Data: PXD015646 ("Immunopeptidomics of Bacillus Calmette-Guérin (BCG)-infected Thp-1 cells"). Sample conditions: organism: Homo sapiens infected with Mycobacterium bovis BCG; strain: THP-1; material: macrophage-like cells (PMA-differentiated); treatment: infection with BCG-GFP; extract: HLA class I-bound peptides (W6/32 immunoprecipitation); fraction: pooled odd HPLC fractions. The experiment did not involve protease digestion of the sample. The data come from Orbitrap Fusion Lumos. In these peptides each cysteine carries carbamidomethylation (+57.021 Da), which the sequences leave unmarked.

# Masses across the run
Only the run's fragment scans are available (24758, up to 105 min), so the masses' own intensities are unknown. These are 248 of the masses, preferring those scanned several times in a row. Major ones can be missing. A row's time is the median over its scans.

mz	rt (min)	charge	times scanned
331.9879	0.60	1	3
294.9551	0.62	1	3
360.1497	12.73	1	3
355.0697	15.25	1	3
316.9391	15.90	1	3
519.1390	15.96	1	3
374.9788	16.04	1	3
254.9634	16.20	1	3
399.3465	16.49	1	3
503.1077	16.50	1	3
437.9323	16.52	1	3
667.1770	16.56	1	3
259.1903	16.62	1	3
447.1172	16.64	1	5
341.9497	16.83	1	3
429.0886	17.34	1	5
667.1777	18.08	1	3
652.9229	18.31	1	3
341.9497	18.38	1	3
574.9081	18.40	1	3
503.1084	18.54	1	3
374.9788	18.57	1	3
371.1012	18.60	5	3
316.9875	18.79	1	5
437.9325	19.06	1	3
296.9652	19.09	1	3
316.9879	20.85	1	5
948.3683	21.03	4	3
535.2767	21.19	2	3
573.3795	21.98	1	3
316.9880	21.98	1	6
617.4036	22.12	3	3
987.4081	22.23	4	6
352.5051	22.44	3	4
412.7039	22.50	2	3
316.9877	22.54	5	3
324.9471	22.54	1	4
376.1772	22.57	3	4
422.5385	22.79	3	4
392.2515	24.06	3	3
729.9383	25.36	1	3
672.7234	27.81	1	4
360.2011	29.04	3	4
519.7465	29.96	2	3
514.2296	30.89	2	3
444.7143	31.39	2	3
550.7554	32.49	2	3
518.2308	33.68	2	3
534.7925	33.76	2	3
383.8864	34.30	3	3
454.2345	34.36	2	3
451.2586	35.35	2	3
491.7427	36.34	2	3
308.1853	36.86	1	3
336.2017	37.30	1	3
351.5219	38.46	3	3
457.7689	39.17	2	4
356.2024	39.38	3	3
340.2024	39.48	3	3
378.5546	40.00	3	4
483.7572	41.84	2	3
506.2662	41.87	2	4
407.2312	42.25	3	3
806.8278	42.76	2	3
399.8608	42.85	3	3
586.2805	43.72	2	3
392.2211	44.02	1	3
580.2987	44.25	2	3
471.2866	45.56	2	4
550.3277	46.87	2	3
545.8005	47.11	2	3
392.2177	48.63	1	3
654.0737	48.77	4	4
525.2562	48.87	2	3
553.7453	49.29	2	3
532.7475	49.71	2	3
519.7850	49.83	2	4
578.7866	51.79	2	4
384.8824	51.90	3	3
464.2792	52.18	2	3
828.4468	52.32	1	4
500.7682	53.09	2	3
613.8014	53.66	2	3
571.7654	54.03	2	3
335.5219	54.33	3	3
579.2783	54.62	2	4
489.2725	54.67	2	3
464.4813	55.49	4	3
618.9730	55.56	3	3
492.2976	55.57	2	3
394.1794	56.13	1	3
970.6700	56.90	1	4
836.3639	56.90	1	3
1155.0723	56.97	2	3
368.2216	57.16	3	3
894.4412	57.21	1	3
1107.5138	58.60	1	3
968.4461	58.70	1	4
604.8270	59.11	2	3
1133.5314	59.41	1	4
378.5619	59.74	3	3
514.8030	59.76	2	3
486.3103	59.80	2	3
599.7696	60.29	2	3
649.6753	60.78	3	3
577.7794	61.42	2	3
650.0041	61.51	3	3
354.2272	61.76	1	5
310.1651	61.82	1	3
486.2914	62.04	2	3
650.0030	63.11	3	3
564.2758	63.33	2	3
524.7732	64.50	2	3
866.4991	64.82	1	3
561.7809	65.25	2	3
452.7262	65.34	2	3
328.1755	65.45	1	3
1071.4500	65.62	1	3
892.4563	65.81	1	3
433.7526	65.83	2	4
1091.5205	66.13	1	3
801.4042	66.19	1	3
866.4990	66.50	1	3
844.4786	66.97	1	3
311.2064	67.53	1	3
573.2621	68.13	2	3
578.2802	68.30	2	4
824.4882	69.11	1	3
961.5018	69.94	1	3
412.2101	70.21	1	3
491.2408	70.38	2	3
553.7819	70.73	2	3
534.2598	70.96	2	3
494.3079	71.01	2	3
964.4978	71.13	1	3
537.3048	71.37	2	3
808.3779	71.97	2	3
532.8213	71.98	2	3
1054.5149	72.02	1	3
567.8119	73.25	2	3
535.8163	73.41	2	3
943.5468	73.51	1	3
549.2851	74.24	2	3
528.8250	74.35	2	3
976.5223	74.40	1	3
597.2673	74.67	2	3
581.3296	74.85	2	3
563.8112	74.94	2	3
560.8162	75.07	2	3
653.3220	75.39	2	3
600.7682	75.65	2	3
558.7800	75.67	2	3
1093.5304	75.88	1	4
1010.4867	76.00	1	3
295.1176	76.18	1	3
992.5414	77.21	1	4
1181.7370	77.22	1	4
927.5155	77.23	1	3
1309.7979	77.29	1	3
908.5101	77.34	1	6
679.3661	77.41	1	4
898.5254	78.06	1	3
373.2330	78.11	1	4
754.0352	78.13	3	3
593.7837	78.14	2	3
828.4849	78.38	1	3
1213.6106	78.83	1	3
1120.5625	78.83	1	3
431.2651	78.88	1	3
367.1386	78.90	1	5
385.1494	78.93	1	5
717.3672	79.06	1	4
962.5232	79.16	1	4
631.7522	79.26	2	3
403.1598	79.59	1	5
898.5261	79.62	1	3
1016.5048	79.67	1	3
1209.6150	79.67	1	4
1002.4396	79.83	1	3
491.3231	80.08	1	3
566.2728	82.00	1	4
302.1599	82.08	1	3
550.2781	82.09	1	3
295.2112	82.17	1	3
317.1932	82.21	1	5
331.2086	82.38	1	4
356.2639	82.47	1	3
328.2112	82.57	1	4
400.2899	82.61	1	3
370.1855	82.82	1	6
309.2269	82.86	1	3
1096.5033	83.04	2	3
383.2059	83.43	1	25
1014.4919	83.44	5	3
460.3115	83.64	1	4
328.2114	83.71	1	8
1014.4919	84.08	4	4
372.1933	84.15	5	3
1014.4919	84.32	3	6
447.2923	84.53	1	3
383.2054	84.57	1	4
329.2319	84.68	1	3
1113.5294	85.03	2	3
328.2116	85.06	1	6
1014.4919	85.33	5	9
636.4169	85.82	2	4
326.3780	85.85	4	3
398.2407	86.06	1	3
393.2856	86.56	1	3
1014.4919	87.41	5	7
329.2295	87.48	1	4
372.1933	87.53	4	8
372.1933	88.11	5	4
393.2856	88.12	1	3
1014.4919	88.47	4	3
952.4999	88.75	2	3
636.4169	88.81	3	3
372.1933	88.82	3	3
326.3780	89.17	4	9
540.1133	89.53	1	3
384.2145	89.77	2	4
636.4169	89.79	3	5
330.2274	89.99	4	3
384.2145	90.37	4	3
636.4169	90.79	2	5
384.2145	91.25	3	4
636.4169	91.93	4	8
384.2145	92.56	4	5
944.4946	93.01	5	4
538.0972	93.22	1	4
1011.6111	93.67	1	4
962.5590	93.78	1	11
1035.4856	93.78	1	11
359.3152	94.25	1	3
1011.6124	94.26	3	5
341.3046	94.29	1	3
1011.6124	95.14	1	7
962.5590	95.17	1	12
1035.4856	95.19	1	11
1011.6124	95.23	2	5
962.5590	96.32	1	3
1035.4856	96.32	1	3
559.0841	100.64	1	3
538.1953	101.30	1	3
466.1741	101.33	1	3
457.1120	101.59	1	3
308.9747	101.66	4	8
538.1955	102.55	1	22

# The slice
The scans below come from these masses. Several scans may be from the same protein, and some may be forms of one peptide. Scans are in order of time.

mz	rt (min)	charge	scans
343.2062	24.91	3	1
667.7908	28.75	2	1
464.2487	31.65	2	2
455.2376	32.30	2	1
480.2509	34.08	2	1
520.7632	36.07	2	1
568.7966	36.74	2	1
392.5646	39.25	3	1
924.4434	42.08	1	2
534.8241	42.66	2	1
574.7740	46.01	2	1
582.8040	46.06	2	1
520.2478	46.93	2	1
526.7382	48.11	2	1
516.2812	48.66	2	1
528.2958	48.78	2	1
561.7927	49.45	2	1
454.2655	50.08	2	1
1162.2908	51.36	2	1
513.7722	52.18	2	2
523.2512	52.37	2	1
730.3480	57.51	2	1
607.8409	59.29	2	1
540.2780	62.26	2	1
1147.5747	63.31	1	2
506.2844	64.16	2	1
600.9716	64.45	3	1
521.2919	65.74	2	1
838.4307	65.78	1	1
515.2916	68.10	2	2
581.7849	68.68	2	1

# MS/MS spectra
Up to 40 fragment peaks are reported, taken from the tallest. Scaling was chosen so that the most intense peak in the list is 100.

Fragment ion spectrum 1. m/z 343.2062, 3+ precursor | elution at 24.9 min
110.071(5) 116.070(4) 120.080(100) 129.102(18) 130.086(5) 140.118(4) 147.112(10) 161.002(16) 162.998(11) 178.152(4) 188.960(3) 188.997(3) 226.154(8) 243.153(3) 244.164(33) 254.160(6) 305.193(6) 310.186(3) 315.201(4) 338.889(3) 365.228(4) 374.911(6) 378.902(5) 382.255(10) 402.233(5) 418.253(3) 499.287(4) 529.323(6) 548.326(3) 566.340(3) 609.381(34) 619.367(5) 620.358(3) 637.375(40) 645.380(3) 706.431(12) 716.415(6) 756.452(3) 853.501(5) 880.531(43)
Top candidate: FPRKPSAPK
ID confidence: 99%
Identified fragments:
y1 147.11
y2 244.16
y3 315.20
y4 402.23
y5 499.29
y8 880.53
b4 529.32
y1-H2O 129.10
y1-NH3 130.09
y2-H2O 226.15
int. PR 254.16
int. PRK 382.26
int. PRKPS 566.34
int. PRKPSA 637.38
Imm-F 120.08

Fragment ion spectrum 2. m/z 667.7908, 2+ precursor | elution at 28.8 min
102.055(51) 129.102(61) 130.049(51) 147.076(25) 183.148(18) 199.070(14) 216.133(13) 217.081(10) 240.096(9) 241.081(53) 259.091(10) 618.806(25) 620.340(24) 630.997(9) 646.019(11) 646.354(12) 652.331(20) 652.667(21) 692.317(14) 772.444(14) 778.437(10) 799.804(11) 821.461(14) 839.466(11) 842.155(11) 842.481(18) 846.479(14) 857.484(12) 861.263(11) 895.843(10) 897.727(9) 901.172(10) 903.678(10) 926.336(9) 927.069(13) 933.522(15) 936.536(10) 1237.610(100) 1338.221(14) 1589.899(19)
Top candidate: no peptide assigned

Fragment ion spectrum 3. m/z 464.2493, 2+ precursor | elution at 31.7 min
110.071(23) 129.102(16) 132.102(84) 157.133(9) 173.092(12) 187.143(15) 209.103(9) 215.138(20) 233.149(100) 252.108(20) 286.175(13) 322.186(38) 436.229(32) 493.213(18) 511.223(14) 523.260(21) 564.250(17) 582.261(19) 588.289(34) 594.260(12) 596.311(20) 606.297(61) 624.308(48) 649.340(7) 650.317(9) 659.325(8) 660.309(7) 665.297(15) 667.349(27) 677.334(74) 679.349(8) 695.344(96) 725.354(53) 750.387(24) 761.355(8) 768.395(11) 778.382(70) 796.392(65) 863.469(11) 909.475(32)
Top candidate: LAHNSTATL
ID confidence: 99%
Identified fragments:
y1 132.10
y2 233.15
b3 322.19
b4 436.23
b5 523.26
b6 624.31
b7 695.34
b8 796.39
y2-H2O 215.14
y3-H2O 286.18
y7-H2O 725.35
b7-H2O 677.33
b8-H2O 778.38
a2 157.13
a6 596.31
a7 667.35
a8 768.40
int. TA 173.09
int. AH 209.10
int. HN 252.11
Imm-H 110.07

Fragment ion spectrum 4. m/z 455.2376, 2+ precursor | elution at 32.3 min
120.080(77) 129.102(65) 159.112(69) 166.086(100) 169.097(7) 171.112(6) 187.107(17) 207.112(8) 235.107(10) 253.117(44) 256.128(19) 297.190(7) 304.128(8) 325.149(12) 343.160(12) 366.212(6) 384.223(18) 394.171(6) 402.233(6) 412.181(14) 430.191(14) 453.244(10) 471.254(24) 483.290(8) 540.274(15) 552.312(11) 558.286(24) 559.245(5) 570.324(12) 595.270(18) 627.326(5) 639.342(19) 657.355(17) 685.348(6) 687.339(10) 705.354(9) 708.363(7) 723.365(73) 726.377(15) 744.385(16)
Top candidate: SVKPASSSF
ID confidence: 99%
Identified fragments:
y1 166.09
y2 253.12
y6 595.27
y7 723.37
b2 187.11
b5 483.29
b6 570.32
b7 657.36
b8 744.39
y2-H2O 235.11
y7-H2O 705.35
b2-H2O 169.10
b3-H2O 297.19
b6-H2O 552.31
b7-H2O 639.34
b8-H2O 726.38
a2 159.11
int. PAS 256.13
int. PASS 343.16
int. KPAS 384.22
int. PASSS 430.19
Imm-F 120.08

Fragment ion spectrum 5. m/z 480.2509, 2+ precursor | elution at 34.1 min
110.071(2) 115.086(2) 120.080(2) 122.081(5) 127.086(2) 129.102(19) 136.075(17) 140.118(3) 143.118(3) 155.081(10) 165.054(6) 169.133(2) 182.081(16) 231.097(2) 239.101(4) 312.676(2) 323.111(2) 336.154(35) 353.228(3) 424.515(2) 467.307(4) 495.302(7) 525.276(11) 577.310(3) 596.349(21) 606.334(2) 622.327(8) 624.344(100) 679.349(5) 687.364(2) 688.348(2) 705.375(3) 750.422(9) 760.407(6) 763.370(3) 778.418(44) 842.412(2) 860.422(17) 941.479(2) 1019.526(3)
Top candidate: VPRAAEPGY
ID confidence: 99%
Identified fragments:
y1 182.08
y2 239.10
y3 336.15
y7 763.37
y8 860.42
b3 353.23
b5 495.30
b6 624.34
b6(2+) 312.68
b8 778.42
y8-H2O 842.41
b6-H2O 606.33
b8-H2O 760.41
a2 169.13
a5 467.31
a6 596.35
a8 750.42
int. PG-CO 127.09
int. PG 155.08
int. PRAAE 525.28
int. PRAAEP 622.33
Imm-Y 136.08

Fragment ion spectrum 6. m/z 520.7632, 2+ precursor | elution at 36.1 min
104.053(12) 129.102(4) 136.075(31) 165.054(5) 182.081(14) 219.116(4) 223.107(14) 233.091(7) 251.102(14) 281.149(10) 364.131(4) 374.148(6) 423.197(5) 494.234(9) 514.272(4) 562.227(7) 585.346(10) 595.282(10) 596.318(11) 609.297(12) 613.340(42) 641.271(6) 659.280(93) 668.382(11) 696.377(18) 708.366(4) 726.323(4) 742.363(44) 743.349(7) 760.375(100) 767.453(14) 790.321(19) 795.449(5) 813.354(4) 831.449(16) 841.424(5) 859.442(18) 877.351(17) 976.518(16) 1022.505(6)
Top candidate: QARASVM(+15.99)VY
ID confidence: 99%
Identified fragments:
y1 182.08
y2 281.15
y7 841.42
b5 514.27
b6 613.34
b7 760.38
b8 859.44
b6-NH3 596.32
b7-CH4SO 696.38
b7-H2O 742.36
b7-NH3 743.35
b8-CH4SO 795.45
a6 585.35
a8 831.45
Imm-M 104.05
Imm-Y 136.08
Likely co-fragmented peptide: YSMPSTHAM(+15.99), 2+, precursor 520.71. Ions: b2 251.10, y3 374.15, y5 562.23, y6 659.28, y7 790.32, y8 877.35

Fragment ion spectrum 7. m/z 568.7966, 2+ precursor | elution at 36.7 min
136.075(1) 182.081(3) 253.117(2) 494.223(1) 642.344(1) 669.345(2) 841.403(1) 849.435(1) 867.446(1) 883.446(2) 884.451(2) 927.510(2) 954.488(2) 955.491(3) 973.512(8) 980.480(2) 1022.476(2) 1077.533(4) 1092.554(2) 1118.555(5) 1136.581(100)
Top candidate: RPREFPTAY
ID confidence: 90%
Identified fragments:
y1 182.08
y2 253.12
y7 883.45
y8 980.48
b5-NH3 669.35
b7-NH3 867.45
p 1136.58
Imm-Y 136.08
y7 13C 884.45
Likely co-fragmented peptide: LPKDTSPGSAY, 2+, precursor 568.28. Ions: y5 494.22, b6 642.34, b10 954.49, y10 1022.48

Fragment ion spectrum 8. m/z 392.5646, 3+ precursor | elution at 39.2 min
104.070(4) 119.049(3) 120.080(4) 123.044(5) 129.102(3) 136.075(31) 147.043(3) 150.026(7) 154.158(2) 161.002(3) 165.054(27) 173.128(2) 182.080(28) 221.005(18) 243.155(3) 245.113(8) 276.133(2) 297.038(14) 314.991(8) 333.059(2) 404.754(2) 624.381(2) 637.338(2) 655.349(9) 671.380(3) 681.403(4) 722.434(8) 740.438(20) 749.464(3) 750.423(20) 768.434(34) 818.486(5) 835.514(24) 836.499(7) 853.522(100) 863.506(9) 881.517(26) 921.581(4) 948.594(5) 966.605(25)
Top candidate: VPAVRTGSLIY
ID confidence: 98%
Identified fragments:
y1 182.08
b6 624.38
b7 681.40
b8 768.43
b9 881.52
b8-H2O 750.42
b9-H2O 863.51
a8 740.44
a9 853.52
Imm-Y 136.08

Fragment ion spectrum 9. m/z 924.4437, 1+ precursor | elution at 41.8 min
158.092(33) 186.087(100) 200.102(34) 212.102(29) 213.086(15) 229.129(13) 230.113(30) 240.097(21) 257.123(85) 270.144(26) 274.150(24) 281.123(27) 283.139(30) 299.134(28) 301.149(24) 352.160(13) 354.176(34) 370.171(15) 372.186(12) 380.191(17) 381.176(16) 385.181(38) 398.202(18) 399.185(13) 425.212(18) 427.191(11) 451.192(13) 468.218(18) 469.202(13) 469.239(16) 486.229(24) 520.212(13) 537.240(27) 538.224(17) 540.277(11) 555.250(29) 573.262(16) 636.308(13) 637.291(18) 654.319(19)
Top candidate: NAAQTSVAY
ID confidence: 98%
Identified fragments:
b2 186.09
b3 257.12
b4 385.18
b5 486.23
b6 573.26
b5-H2O 468.22
b5-NH3 469.20
b6-H2O 555.25
b7-H2O 654.32
a2 158.09
a3 229.13
int. AQ 200.10
int. QT-H2O 212.10
int. QT 230.11
int. AQT-H2O 283.14
int. AQT 301.15
int. AAQT 372.19

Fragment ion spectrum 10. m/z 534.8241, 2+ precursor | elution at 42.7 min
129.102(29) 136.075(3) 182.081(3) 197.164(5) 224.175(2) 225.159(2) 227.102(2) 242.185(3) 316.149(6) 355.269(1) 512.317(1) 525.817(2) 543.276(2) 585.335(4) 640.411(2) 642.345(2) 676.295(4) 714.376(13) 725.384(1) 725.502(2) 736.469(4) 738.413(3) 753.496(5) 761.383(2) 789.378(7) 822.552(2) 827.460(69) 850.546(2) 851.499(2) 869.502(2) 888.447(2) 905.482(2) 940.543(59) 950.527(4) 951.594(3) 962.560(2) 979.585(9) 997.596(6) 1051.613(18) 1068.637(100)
Top candidate: KLLERLPEA
ID confidence: 99%
Identified fragments:
y3 316.15
y5 585.34
y6 714.38
y7 827.46
y8 940.54
b2 242.19
b3 355.27
b5 640.41
b6 753.50
b7 850.55
b8 979.59
b2-H2O 224.18
b2-NH3 225.16
b6-NH3 736.47
b8-NH3 962.56
a6 725.50
a7 822.55
a8 951.59
p-H2O(2+) 525.82
p 1068.64
int. PE 227.10
int. LLER 512.32

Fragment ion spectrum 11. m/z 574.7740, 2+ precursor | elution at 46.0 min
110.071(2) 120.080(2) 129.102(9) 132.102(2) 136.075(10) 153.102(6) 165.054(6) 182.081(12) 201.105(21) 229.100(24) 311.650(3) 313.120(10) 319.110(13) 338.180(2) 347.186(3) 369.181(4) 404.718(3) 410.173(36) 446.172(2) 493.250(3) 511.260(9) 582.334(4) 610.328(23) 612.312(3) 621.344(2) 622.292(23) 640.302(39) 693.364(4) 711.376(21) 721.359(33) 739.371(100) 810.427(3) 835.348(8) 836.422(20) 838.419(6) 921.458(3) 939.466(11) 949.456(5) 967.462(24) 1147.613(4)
Top candidate: EPRQEVPMY
ID confidence: 99%
Identified fragments:
y1 182.08
y2 313.12
y3 410.17
b4 511.26
b5 640.30
b6 739.37
b7 836.42
b8 967.46
b4-H2O 493.25
b5-H2O 622.29
b5-H2O(2+) 311.65
b6-H2O 721.36
b8-H2O 949.46
a5 612.31
a6 711.38
a8 939.47
int. PM-CO 201.11
int. PM 229.10
int. PRQEV 610.33
Imm-Y 136.08

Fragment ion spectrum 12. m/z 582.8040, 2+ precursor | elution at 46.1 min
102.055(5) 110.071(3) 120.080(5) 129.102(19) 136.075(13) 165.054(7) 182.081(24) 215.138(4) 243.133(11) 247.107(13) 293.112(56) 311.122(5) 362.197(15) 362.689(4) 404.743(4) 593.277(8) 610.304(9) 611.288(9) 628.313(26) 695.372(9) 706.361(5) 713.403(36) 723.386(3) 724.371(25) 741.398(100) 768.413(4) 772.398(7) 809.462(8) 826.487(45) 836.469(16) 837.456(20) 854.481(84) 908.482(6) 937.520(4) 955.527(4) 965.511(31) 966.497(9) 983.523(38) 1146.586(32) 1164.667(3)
Top candidate: QQRQSLIEY
ID confidence: 99%
Identified fragments:
y1 182.08
y2 311.12
y7 908.48
b5 628.31
b6 741.40
b7 854.48
b8 983.52
y2-H2O 293.11
b5-H2O 610.30
b5-NH3 611.29
b6-H2O 723.39
b6-NH3 724.37
b6-H2O(2+) 362.20
b6-NH3(2+) 362.69
b7-H2O 836.47
b7-NH3 837.46
b8-H2O 965.51
b8-NH3 966.50
a6 713.40
a7 826.49
a8 955.53
int. IE-CO 215.14
int. IE 243.13
Imm-E 102.06
Imm-Y 136.08

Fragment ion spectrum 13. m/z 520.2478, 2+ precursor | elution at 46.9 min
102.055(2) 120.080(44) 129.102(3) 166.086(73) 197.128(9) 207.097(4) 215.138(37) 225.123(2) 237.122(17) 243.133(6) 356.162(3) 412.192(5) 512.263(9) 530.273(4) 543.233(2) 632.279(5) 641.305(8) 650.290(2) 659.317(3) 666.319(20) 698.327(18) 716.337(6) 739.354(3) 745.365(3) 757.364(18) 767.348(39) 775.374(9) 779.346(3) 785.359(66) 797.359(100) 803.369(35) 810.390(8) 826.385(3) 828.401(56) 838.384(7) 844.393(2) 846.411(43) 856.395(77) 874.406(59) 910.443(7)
Top candidate: EIMREGSAF
ID confidence: 99%
Identified fragments:
y1 166.09
y2 237.12
y6 666.32
y7 797.36
y8 910.44
b2 243.13
b4 530.27
b5 659.32
b6 716.34
b7 803.37
b8 874.41
y7-H2O 779.35
b2-H2O 225.12
b3-H2O 356.16
b4-H2O 512.26
b5-H2O 641.31
b6-H2O 698.33
b7-H2O 785.36
b8-H2O 856.40
a1 102.06
a2 215.14
a7 775.37
a8 846.41
Imm-F 120.08

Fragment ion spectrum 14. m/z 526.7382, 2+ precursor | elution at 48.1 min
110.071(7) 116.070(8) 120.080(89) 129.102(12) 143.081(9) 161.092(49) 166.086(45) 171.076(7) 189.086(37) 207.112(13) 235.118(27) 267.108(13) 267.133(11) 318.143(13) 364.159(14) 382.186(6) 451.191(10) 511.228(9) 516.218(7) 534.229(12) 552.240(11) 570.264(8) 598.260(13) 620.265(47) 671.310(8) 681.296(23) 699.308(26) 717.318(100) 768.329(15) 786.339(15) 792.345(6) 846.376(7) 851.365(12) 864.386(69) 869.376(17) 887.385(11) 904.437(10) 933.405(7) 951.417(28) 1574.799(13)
Top candidate: TSFPHESTF
ID confidence: 99%
Identified fragments:
y1 166.09
y2 267.13
y5 620.27
y6 717.32
y7 864.39
y8 951.42
b2 189.09
b5 570.26
b6 699.31
b7 786.34
b8 887.39
y7-H2O 846.38
y8-H2O 933.41
b2-H2O 171.08
b3-H2O 318.14
b6-H2O 681.30
b7-H2O 768.33
b8-H2O 869.38
a2 161.09
a6 671.31
int. PH 235.12
int. HE 267.11
int. PHE 364.16
int. FPH 382.19
int. PHES 451.19
int. FPHE 511.23
int. PHEST 552.24
Imm-H 110.07
Imm-F 120.08

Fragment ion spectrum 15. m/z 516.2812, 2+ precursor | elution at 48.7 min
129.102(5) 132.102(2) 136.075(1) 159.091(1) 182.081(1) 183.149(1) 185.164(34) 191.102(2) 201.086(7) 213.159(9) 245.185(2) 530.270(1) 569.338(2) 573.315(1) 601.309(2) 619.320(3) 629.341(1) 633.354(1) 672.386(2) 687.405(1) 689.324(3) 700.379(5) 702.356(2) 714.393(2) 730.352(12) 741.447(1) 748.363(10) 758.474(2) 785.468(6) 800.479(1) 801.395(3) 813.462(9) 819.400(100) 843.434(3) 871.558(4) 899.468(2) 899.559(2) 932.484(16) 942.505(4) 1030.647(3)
Top candidate: VIAERMIEA
ID confidence: 99%
Identified fragments:
y5 619.32
y6 748.36
y7 819.40
y8 932.48
b2 213.16
b5 569.34
b6 700.38
b7 813.46
b8 942.51
y2-H2O 201.09
y5-H2O 601.31
y6-H2O 730.35
y7-H2O 801.40
a2 185.16
a6 672.39
a7 785.47
int. ERMI 530.27

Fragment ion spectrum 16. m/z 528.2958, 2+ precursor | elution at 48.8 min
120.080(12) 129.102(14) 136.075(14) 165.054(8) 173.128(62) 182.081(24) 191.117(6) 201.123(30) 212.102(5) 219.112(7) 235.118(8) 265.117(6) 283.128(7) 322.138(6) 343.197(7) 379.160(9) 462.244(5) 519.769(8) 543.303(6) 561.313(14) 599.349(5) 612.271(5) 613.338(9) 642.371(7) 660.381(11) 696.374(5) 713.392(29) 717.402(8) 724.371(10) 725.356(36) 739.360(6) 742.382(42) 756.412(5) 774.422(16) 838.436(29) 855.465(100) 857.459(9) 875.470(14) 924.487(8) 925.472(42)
Top candidate: SLLERNPNL
ID confidence: 99%
Identified fragments:
y3 343.20
y5 613.34
y6 742.38
y7 855.47
b2 201.12
b5 599.35
b6 713.39
b8 924.49
y6-H2O 724.37
y6-NH3 725.36
y7-NH3 838.44
a2 173.13
int. NP 212.10
Likely co-fragmented peptide: HPNLVVGGTY, 2+, precursor 528.78. Ions: y1 182.08, b2 235.12, y2 283.13, b4 462.24, b5 561.31, b6 660.38, b7 717.40, b8 774.42, b9 875.47

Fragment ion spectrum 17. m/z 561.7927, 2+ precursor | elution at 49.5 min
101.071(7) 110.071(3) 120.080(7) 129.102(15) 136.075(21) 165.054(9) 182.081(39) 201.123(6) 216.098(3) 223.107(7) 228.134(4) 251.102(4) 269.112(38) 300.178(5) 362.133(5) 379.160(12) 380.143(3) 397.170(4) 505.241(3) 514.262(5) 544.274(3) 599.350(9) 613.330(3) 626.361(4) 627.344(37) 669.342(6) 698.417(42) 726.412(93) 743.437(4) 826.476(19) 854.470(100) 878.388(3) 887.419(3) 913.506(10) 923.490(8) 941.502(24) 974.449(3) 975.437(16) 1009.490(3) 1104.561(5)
Top candidate: LDRELVQSY
ID confidence: 99%
Identified fragments:
y1 182.08
y2 269.11
y3 397.17
y8 1009.49
b4 514.26
b5 627.34
b6 726.41
b7 854.47
b8 941.50
y2-H2O 251.10
y3-H2O 379.16
y3-NH3 380.14
b8-H2O 923.49
a2 201.12
a5 599.35
a6 698.42
a7 826.48
a8 913.51
int. QS 216.10
int. VQ 228.13
Imm-Q 101.07
Imm-Y 136.08

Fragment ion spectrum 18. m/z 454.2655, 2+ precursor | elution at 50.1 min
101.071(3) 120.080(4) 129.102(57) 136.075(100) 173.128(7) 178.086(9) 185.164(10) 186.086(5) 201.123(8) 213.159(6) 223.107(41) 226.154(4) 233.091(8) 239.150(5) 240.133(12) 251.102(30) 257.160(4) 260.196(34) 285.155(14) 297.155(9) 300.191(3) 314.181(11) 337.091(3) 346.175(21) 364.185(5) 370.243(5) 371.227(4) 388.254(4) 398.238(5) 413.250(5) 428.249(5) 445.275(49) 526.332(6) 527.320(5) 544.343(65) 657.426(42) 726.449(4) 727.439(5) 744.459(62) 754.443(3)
Top candidate: YSIVGQKL
ID confidence: 99%
Identified fragments:
y2 260.20
y3 388.25
y4 445.28
y5 544.34
y6 657.43
y7 744.46
b2 251.10
b3 364.19
y3-H2O 370.24
y3-NH3 371.23
y4-NH3 428.25
y5-NH3 527.32
y7-H2O 726.45
y7-NH3 727.44
b2-H2O 233.09
b3-H2O 346.18
a2 223.11
int. SI-CO 173.13
int. IV-CO 185.16
int. GQ 186.09
int. SI 201.12
int. IV 213.16
int. QK 257.16
int. VGQ 285.16
int. SIV 300.19
int. GQK 314.18
int. IVGQ 398.24
int. VGQK 413.25
Imm-Q 101.07
Imm-Y 136.08

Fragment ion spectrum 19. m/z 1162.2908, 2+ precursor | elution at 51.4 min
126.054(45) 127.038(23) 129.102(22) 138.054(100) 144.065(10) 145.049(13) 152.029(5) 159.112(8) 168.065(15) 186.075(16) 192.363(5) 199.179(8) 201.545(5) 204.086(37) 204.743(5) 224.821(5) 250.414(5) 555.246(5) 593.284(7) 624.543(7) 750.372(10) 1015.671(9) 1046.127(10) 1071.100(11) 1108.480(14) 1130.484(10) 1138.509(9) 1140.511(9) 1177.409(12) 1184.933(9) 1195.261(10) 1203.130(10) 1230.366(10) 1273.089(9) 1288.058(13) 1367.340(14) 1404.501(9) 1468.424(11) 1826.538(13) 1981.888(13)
Top candidate: no confident match

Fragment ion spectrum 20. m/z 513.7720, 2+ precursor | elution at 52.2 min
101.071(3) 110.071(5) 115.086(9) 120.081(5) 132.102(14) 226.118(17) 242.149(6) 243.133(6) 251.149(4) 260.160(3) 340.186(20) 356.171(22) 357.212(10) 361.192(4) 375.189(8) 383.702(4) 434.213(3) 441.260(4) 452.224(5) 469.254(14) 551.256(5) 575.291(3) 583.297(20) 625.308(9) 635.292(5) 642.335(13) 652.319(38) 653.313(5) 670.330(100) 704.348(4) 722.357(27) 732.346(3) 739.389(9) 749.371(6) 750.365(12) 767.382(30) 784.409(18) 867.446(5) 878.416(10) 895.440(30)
Top candidate: FAHLNSPQL
ID confidence: 99%
Identified fragments:
y1 132.10
y2 260.16
y3 357.21
b3 356.17
b4 469.25
b5 583.30
b6 670.33
b7 767.38
b8 895.44
y2-H2O 242.15
y2-NH3 243.13
y3-NH3 340.19
b6-H2O 652.32
b7-H2O 749.37
b7-H2O(2+) 375.19
b8-NH3 878.42
a4 441.26
a6 642.34
a7 739.39
a8 867.45
int. PQ 226.12
int. HL 251.15
int. HLNS 452.22
Imm-Q 101.07
Imm-H 110.07
Imm-F 120.08

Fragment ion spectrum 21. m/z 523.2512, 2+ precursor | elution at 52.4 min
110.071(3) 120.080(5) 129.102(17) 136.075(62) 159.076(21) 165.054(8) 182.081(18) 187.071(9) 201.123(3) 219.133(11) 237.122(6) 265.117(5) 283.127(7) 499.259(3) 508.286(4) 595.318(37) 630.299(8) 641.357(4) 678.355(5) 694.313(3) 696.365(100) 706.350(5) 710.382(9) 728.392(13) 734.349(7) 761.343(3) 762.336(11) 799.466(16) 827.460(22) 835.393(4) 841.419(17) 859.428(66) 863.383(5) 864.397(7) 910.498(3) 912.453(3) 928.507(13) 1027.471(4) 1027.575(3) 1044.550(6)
Top candidate: DAYTSRLGY
ID confidence: 99%
Identified fragments:
y1 182.08
y4 508.29
y5 595.32
y6 696.37
y7 859.43
b2 187.07
b6 694.31
y6-H2O 678.36
y7-H2O 841.42
y8-H2O 912.45
a2 159.08
int. YT-CO 237.12
int. YT 265.12
Imm-Y 136.08
Likely co-fragmented peptide: RLIEESVTV, 2+, precursor 523.30. Ions: y2 219.13, b5 641.36, b6 728.39, b7 827.46, b8 928.51

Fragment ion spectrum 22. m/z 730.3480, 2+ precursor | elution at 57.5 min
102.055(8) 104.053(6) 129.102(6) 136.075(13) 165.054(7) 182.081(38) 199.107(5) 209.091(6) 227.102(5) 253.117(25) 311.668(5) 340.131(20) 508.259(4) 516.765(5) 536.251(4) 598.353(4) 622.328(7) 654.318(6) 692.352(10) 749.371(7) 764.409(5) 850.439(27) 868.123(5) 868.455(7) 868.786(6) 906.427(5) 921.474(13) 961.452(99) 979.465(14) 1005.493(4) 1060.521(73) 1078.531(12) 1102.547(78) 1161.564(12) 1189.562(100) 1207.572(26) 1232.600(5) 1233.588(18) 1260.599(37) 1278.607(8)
Top candidate: EPMPVRGPDVEAY
ID confidence: 99%
Identified fragments:
y1 182.08
y2 253.12
y8 906.43
y9 1005.49
y10 1102.55
y11 1233.59
b2 227.10
b9 979.47
b10 1078.53
b11 1207.57
b12 1278.61
b2-H2O 209.09
b3-H2O 340.13
b5-H2O 536.25
b6-H2O 692.35
b7-H2O 749.37
b9-H2O 961.45
b10-H2O 1060.52
b11-H2O 1189.56
b12-H2O 1260.60
a1 102.06
a2 199.11
int. PVRGPD 622.33
Imm-M 104.05
Imm-Y 136.08

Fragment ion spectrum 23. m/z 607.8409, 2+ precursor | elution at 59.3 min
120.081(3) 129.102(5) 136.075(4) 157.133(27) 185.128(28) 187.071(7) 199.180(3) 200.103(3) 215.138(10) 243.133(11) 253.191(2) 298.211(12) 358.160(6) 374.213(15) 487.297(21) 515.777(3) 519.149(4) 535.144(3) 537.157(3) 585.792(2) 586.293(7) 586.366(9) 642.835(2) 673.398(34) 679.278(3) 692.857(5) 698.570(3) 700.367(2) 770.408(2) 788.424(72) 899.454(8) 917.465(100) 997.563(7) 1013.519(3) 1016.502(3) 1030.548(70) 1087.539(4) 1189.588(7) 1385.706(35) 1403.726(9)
Top candidate: ALLEDSVIRQA
ID confidence: 99%
Identified fragments:
y3 374.21
y4 487.30
y5 586.37
y6 673.40
y7 788.42
y8 917.47
y9 1030.55
y9(2+) 515.78
b2 185.13
b3 298.21
b9 997.56
y2-H2O 200.10
y7-H2O 770.41
y8-H2O 899.45
y9-NH3 1013.52
a2 157.13
int. LE-CO 215.14
int. LE 243.13
int. LED 358.16

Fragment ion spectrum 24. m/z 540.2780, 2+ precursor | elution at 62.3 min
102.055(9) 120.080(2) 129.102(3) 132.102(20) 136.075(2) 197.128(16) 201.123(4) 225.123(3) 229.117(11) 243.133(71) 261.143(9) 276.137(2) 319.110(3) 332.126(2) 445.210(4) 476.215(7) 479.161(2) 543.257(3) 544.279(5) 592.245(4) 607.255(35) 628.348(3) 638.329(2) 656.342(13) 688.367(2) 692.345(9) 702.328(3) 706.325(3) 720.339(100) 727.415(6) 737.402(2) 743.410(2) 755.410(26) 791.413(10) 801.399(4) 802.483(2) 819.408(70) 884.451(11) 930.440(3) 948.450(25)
Top candidate: KM(+15.99)AEMLVEL
ID confidence: 99%
Identified fragments:
y1 132.10
y2 261.14
b2 276.14
b4 476.22
b5 607.26
b6 720.34
b7 819.41
b8 948.45
y2-H2O 243.13
b5-CH4SO 543.26
b6-CH4SO 656.34
b6-H2O 702.33
b7-CH4SO 755.41
b7-H2O 801.40
b8-CH4SO 884.45
b8-H2O 930.44
a6 692.35
a7 791.41
int. VE-CO 201.12
int. VE 229.12
int. AEM 332.13
int. AEML 445.21
int. M(+15.99)AEM 479.16
Imm-E 102.06

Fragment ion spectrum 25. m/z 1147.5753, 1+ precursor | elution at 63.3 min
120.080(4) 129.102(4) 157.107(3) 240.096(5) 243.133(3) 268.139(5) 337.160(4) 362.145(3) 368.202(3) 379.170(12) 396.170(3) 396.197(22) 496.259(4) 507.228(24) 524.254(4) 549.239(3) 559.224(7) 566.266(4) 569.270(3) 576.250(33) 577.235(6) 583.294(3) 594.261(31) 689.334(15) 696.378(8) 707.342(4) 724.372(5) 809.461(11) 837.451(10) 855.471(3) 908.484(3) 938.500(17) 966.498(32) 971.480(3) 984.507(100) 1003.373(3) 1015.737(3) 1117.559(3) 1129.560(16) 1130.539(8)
Against scan 12, the neutral mass is about 17.03 Da lighter. The peaks in common include scan 12's y7. Shifted by that mass: scan 12's b6 to 724.37, b7 to 837.45, b8 to 966.50.
Top candidate: (-17.03)-QQRQSLIEY
ID confidence: 99%
Identified fragments:
y7 908.48
b2 240.10
b3 396.20
b4 524.25
b6 724.37
b7 837.45
b8 966.50
b4-NH3 507.23
b5-NH3 594.26
b6-NH3 707.34
a3 368.20
a4 496.26
a6 696.38
a7 809.46
a8 938.50
p-H2O 1129.56
p-NH3 1130.54

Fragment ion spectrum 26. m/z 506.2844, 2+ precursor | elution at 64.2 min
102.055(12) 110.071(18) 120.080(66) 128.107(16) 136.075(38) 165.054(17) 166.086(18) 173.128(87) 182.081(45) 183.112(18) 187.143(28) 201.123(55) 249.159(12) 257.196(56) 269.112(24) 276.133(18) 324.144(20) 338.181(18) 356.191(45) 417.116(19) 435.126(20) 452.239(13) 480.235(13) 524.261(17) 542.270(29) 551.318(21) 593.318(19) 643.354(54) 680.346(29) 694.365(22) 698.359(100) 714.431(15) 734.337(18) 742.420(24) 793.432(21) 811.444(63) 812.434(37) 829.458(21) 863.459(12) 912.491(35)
Top candidate: VTIGVWHTV
ID confidence: 99%
Identified fragments:
y3 356.19
y4 542.27
y6 698.36
y7 811.44
y8 912.49
b2 201.12
b7 793.43
y3-H2O 338.18
y4-H2O 524.26
y6-H2O 680.35
b2-H2O 183.11
a2 173.13
int. WH 324.14
int. GVWH 480.24
Imm-H 110.07

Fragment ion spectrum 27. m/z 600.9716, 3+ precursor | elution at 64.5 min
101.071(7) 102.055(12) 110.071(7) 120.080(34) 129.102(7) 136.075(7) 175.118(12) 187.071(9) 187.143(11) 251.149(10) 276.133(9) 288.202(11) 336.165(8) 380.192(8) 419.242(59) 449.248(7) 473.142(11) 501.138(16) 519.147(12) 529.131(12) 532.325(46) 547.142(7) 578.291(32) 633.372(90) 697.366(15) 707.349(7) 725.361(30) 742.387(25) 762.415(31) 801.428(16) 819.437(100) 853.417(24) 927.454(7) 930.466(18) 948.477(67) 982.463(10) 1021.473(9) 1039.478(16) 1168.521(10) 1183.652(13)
Top candidate: TPHLEFQEGETIMLR
ID confidence: 99%
Identified fragments:
y1 175.12
y2 288.20
y3 419.24
y4 532.33
y5 633.37
y6 762.42
y7 819.44
y8 948.48
b3 336.17
b4 449.25
b5 578.29
b6 725.36
b7 853.42
b8 982.46
b9 1039.48
b10 1168.52
y7-H2O 801.43
y8-H2O 930.47
b6-H2O 707.35
b9-H2O 1021.47
a6 697.37
int. EG 187.07
int. HL 251.15
int. FQ 276.13
int. HLE 380.19
Imm-Q 101.07
Imm-E 102.06
Imm-H 110.07
Imm-F 120.08

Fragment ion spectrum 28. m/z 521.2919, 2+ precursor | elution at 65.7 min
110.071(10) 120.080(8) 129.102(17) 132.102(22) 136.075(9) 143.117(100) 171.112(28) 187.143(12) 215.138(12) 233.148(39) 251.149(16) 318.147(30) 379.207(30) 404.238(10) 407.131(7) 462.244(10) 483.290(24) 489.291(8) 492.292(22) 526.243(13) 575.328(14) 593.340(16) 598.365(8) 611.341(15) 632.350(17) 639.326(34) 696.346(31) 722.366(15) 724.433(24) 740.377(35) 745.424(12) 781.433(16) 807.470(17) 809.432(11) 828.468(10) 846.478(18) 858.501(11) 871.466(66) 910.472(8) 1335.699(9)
Top candidate: GLM(+15.99)LQHITL
ID confidence: 99%
Identified fragments:
y1 132.10
y2 233.15
y4 483.29
y6 724.43
y7 871.47
b2 171.11
b3 318.15
b6 696.35
b7 809.43
b8 910.47
y2-H2O 215.14
y5-H2O 593.34
y7-CH4SO 807.47
b6-CH4SO 632.35
b8-CH4SO 846.48
a2 143.12
a7 781.43
p-CH4SO(2+) 489.29
int. HI 251.15
int. LQH 379.21
int. LQHI 492.29
int. M(+15.99)LQH 526.24
Imm-H 110.07

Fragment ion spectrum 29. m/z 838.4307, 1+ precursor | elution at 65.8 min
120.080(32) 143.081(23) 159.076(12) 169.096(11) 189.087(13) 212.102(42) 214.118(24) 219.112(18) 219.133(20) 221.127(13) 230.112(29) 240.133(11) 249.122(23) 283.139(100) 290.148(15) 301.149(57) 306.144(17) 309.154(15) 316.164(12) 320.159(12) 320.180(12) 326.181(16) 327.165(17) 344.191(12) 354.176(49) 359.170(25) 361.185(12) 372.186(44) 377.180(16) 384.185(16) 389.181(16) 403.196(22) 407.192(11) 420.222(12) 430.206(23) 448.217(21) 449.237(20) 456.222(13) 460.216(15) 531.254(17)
Top candidate: ASAAAFLST
ID confidence: 60%
Other contenders: AAASAFTSL [30%]
More than one peptide fits the precursor and some of the fragments.
Identified fragments (first sequence):
y3 320.18
b2 159.08
b3 230.11
b4 301.15
b5 372.19
y2-H2O 189.09
y4-H2O 449.24
b4-H2O 283.14
b5-H2O 354.18
a5 344.19
int. AA 143.08
int. AAA 214.12
int. AF 219.11
int. AAF 290.15
int. AAAF 361.19
Imm-F 120.08

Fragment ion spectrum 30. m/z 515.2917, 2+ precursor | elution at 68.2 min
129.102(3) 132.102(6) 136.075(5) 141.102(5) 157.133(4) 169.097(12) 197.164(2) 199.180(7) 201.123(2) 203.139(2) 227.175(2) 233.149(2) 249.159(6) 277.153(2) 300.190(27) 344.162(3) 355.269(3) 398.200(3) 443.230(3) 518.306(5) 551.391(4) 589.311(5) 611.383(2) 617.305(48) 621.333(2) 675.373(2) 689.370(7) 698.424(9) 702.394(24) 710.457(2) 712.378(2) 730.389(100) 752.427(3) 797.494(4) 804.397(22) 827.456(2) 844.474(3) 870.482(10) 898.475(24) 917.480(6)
Top candidate: RMLSELPAL
ID confidence: 99%
Identified fragments:
y1 132.10
y2 203.14
y3 300.19
b5 617.31
b6 730.39
b8 898.48
b6-H2O 712.38
a5 589.31
a6 702.39
a8 870.48
int. PA-CO 141.10
int. PA 169.10
int. LS 201.12

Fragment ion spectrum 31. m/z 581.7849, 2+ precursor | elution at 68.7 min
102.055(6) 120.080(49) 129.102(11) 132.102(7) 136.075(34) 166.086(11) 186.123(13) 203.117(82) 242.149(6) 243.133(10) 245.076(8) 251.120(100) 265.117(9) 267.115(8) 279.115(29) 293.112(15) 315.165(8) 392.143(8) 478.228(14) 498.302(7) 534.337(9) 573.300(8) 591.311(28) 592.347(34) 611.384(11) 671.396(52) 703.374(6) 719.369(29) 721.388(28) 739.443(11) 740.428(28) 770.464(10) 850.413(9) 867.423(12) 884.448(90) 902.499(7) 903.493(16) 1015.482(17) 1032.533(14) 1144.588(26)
Top candidate: FMYEGKLQF
ID confidence: 99%
Identified fragments:
y1 166.09
y5 592.35
y6 721.39
y7 884.45
y8 1015.48
b2 279.12
y6-H2O 703.37
y7-NH3 867.42
a2 251.12
int. GK 186.12
int. LQ 242.15
int. YE-CO 265.12
int. YE 293.11
int. EGK 315.17
int. YEGK 478.23
Imm-E 102.06
Imm-F 120.08
Imm-Y 136.08

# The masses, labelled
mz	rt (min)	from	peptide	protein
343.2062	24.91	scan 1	FPRKPSAPK	RPL13
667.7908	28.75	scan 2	not assigned	-
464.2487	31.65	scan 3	LAHNSTATL	VPS11
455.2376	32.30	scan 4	SVKPASSSF	LAS1L
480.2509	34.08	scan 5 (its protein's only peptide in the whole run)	VPRAAEPGY	PCDHB15 (or a close relative) (rests on one peptide)
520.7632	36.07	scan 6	QARASVM(+15.99)VY	EVL
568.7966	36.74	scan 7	RPREFPTAY	THEMIS2 (or a close relative)
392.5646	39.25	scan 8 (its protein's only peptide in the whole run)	VPAVRTGSLIY	LysR family transcriptional regulator (A0A1A2S3L4) (rests on one peptide)
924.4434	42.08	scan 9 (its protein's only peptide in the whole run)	NAAQTSVAY	RARS1 (rests on one peptide)
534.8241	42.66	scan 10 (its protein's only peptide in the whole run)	KLLERLPEA	REV3L (rests on one peptide)
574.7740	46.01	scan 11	EPRQEVPMY	FAM120B
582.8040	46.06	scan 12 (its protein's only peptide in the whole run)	QQRQSLIEY	IQCB1 (rests on one peptide)
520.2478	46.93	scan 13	EIMREGSAF	RAD21
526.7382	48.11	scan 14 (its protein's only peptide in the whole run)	TSFPHESTF	GPBP1 (rests on one peptide)
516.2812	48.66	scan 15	VIAERMIEA	ANO6
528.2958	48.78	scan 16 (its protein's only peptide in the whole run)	SLLERNPNL	RANBP9 (rests on one peptide)
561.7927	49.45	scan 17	LDRELVQSY	PCDHGA11
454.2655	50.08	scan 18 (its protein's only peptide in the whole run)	YSIVGQKL	ELP6 (rests on one peptide)
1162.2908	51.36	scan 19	not assigned	-
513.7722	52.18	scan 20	FAHLNSPQL	EDC4
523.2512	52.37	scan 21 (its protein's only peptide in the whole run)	DAYTSRLGY	CLUH (rests on one peptide)
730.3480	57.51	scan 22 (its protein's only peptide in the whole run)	EPMPVRGPDVEAY	TMEM9B (rests on one peptide)
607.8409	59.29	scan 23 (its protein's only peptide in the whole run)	ALLEDSVIRQA	PIGG (rests on one peptide)
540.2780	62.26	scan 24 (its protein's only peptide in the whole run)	KM(+15.99)AEMLVEL	MRFAP1L1 (or a close relative) (rests on one peptide)
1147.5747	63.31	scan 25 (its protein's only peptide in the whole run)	(-17.03)-QQRQSLIEY	IQCB1 (rests on one peptide)
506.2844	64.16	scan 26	VTIGVWHTV	ABHD12
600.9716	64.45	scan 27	TPHLEFQEGETIMLR	FCGR2A
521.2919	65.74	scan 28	GLM(+15.99)LQHITL	GNPAT
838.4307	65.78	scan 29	ASAAAFLST (uncertain)	-
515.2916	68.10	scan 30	RMLSELPAL	LAS1L
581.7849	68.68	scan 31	FMYEGKLQF	ZBTB18

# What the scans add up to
- Scans 4 and 30: 2 peptides of Ribosomal biogenesis protein LAS1L (LAS1L, Q9Y4W2, Homo sapiens). These scans cover residues 401-409 and 538-546 of its 734 residues.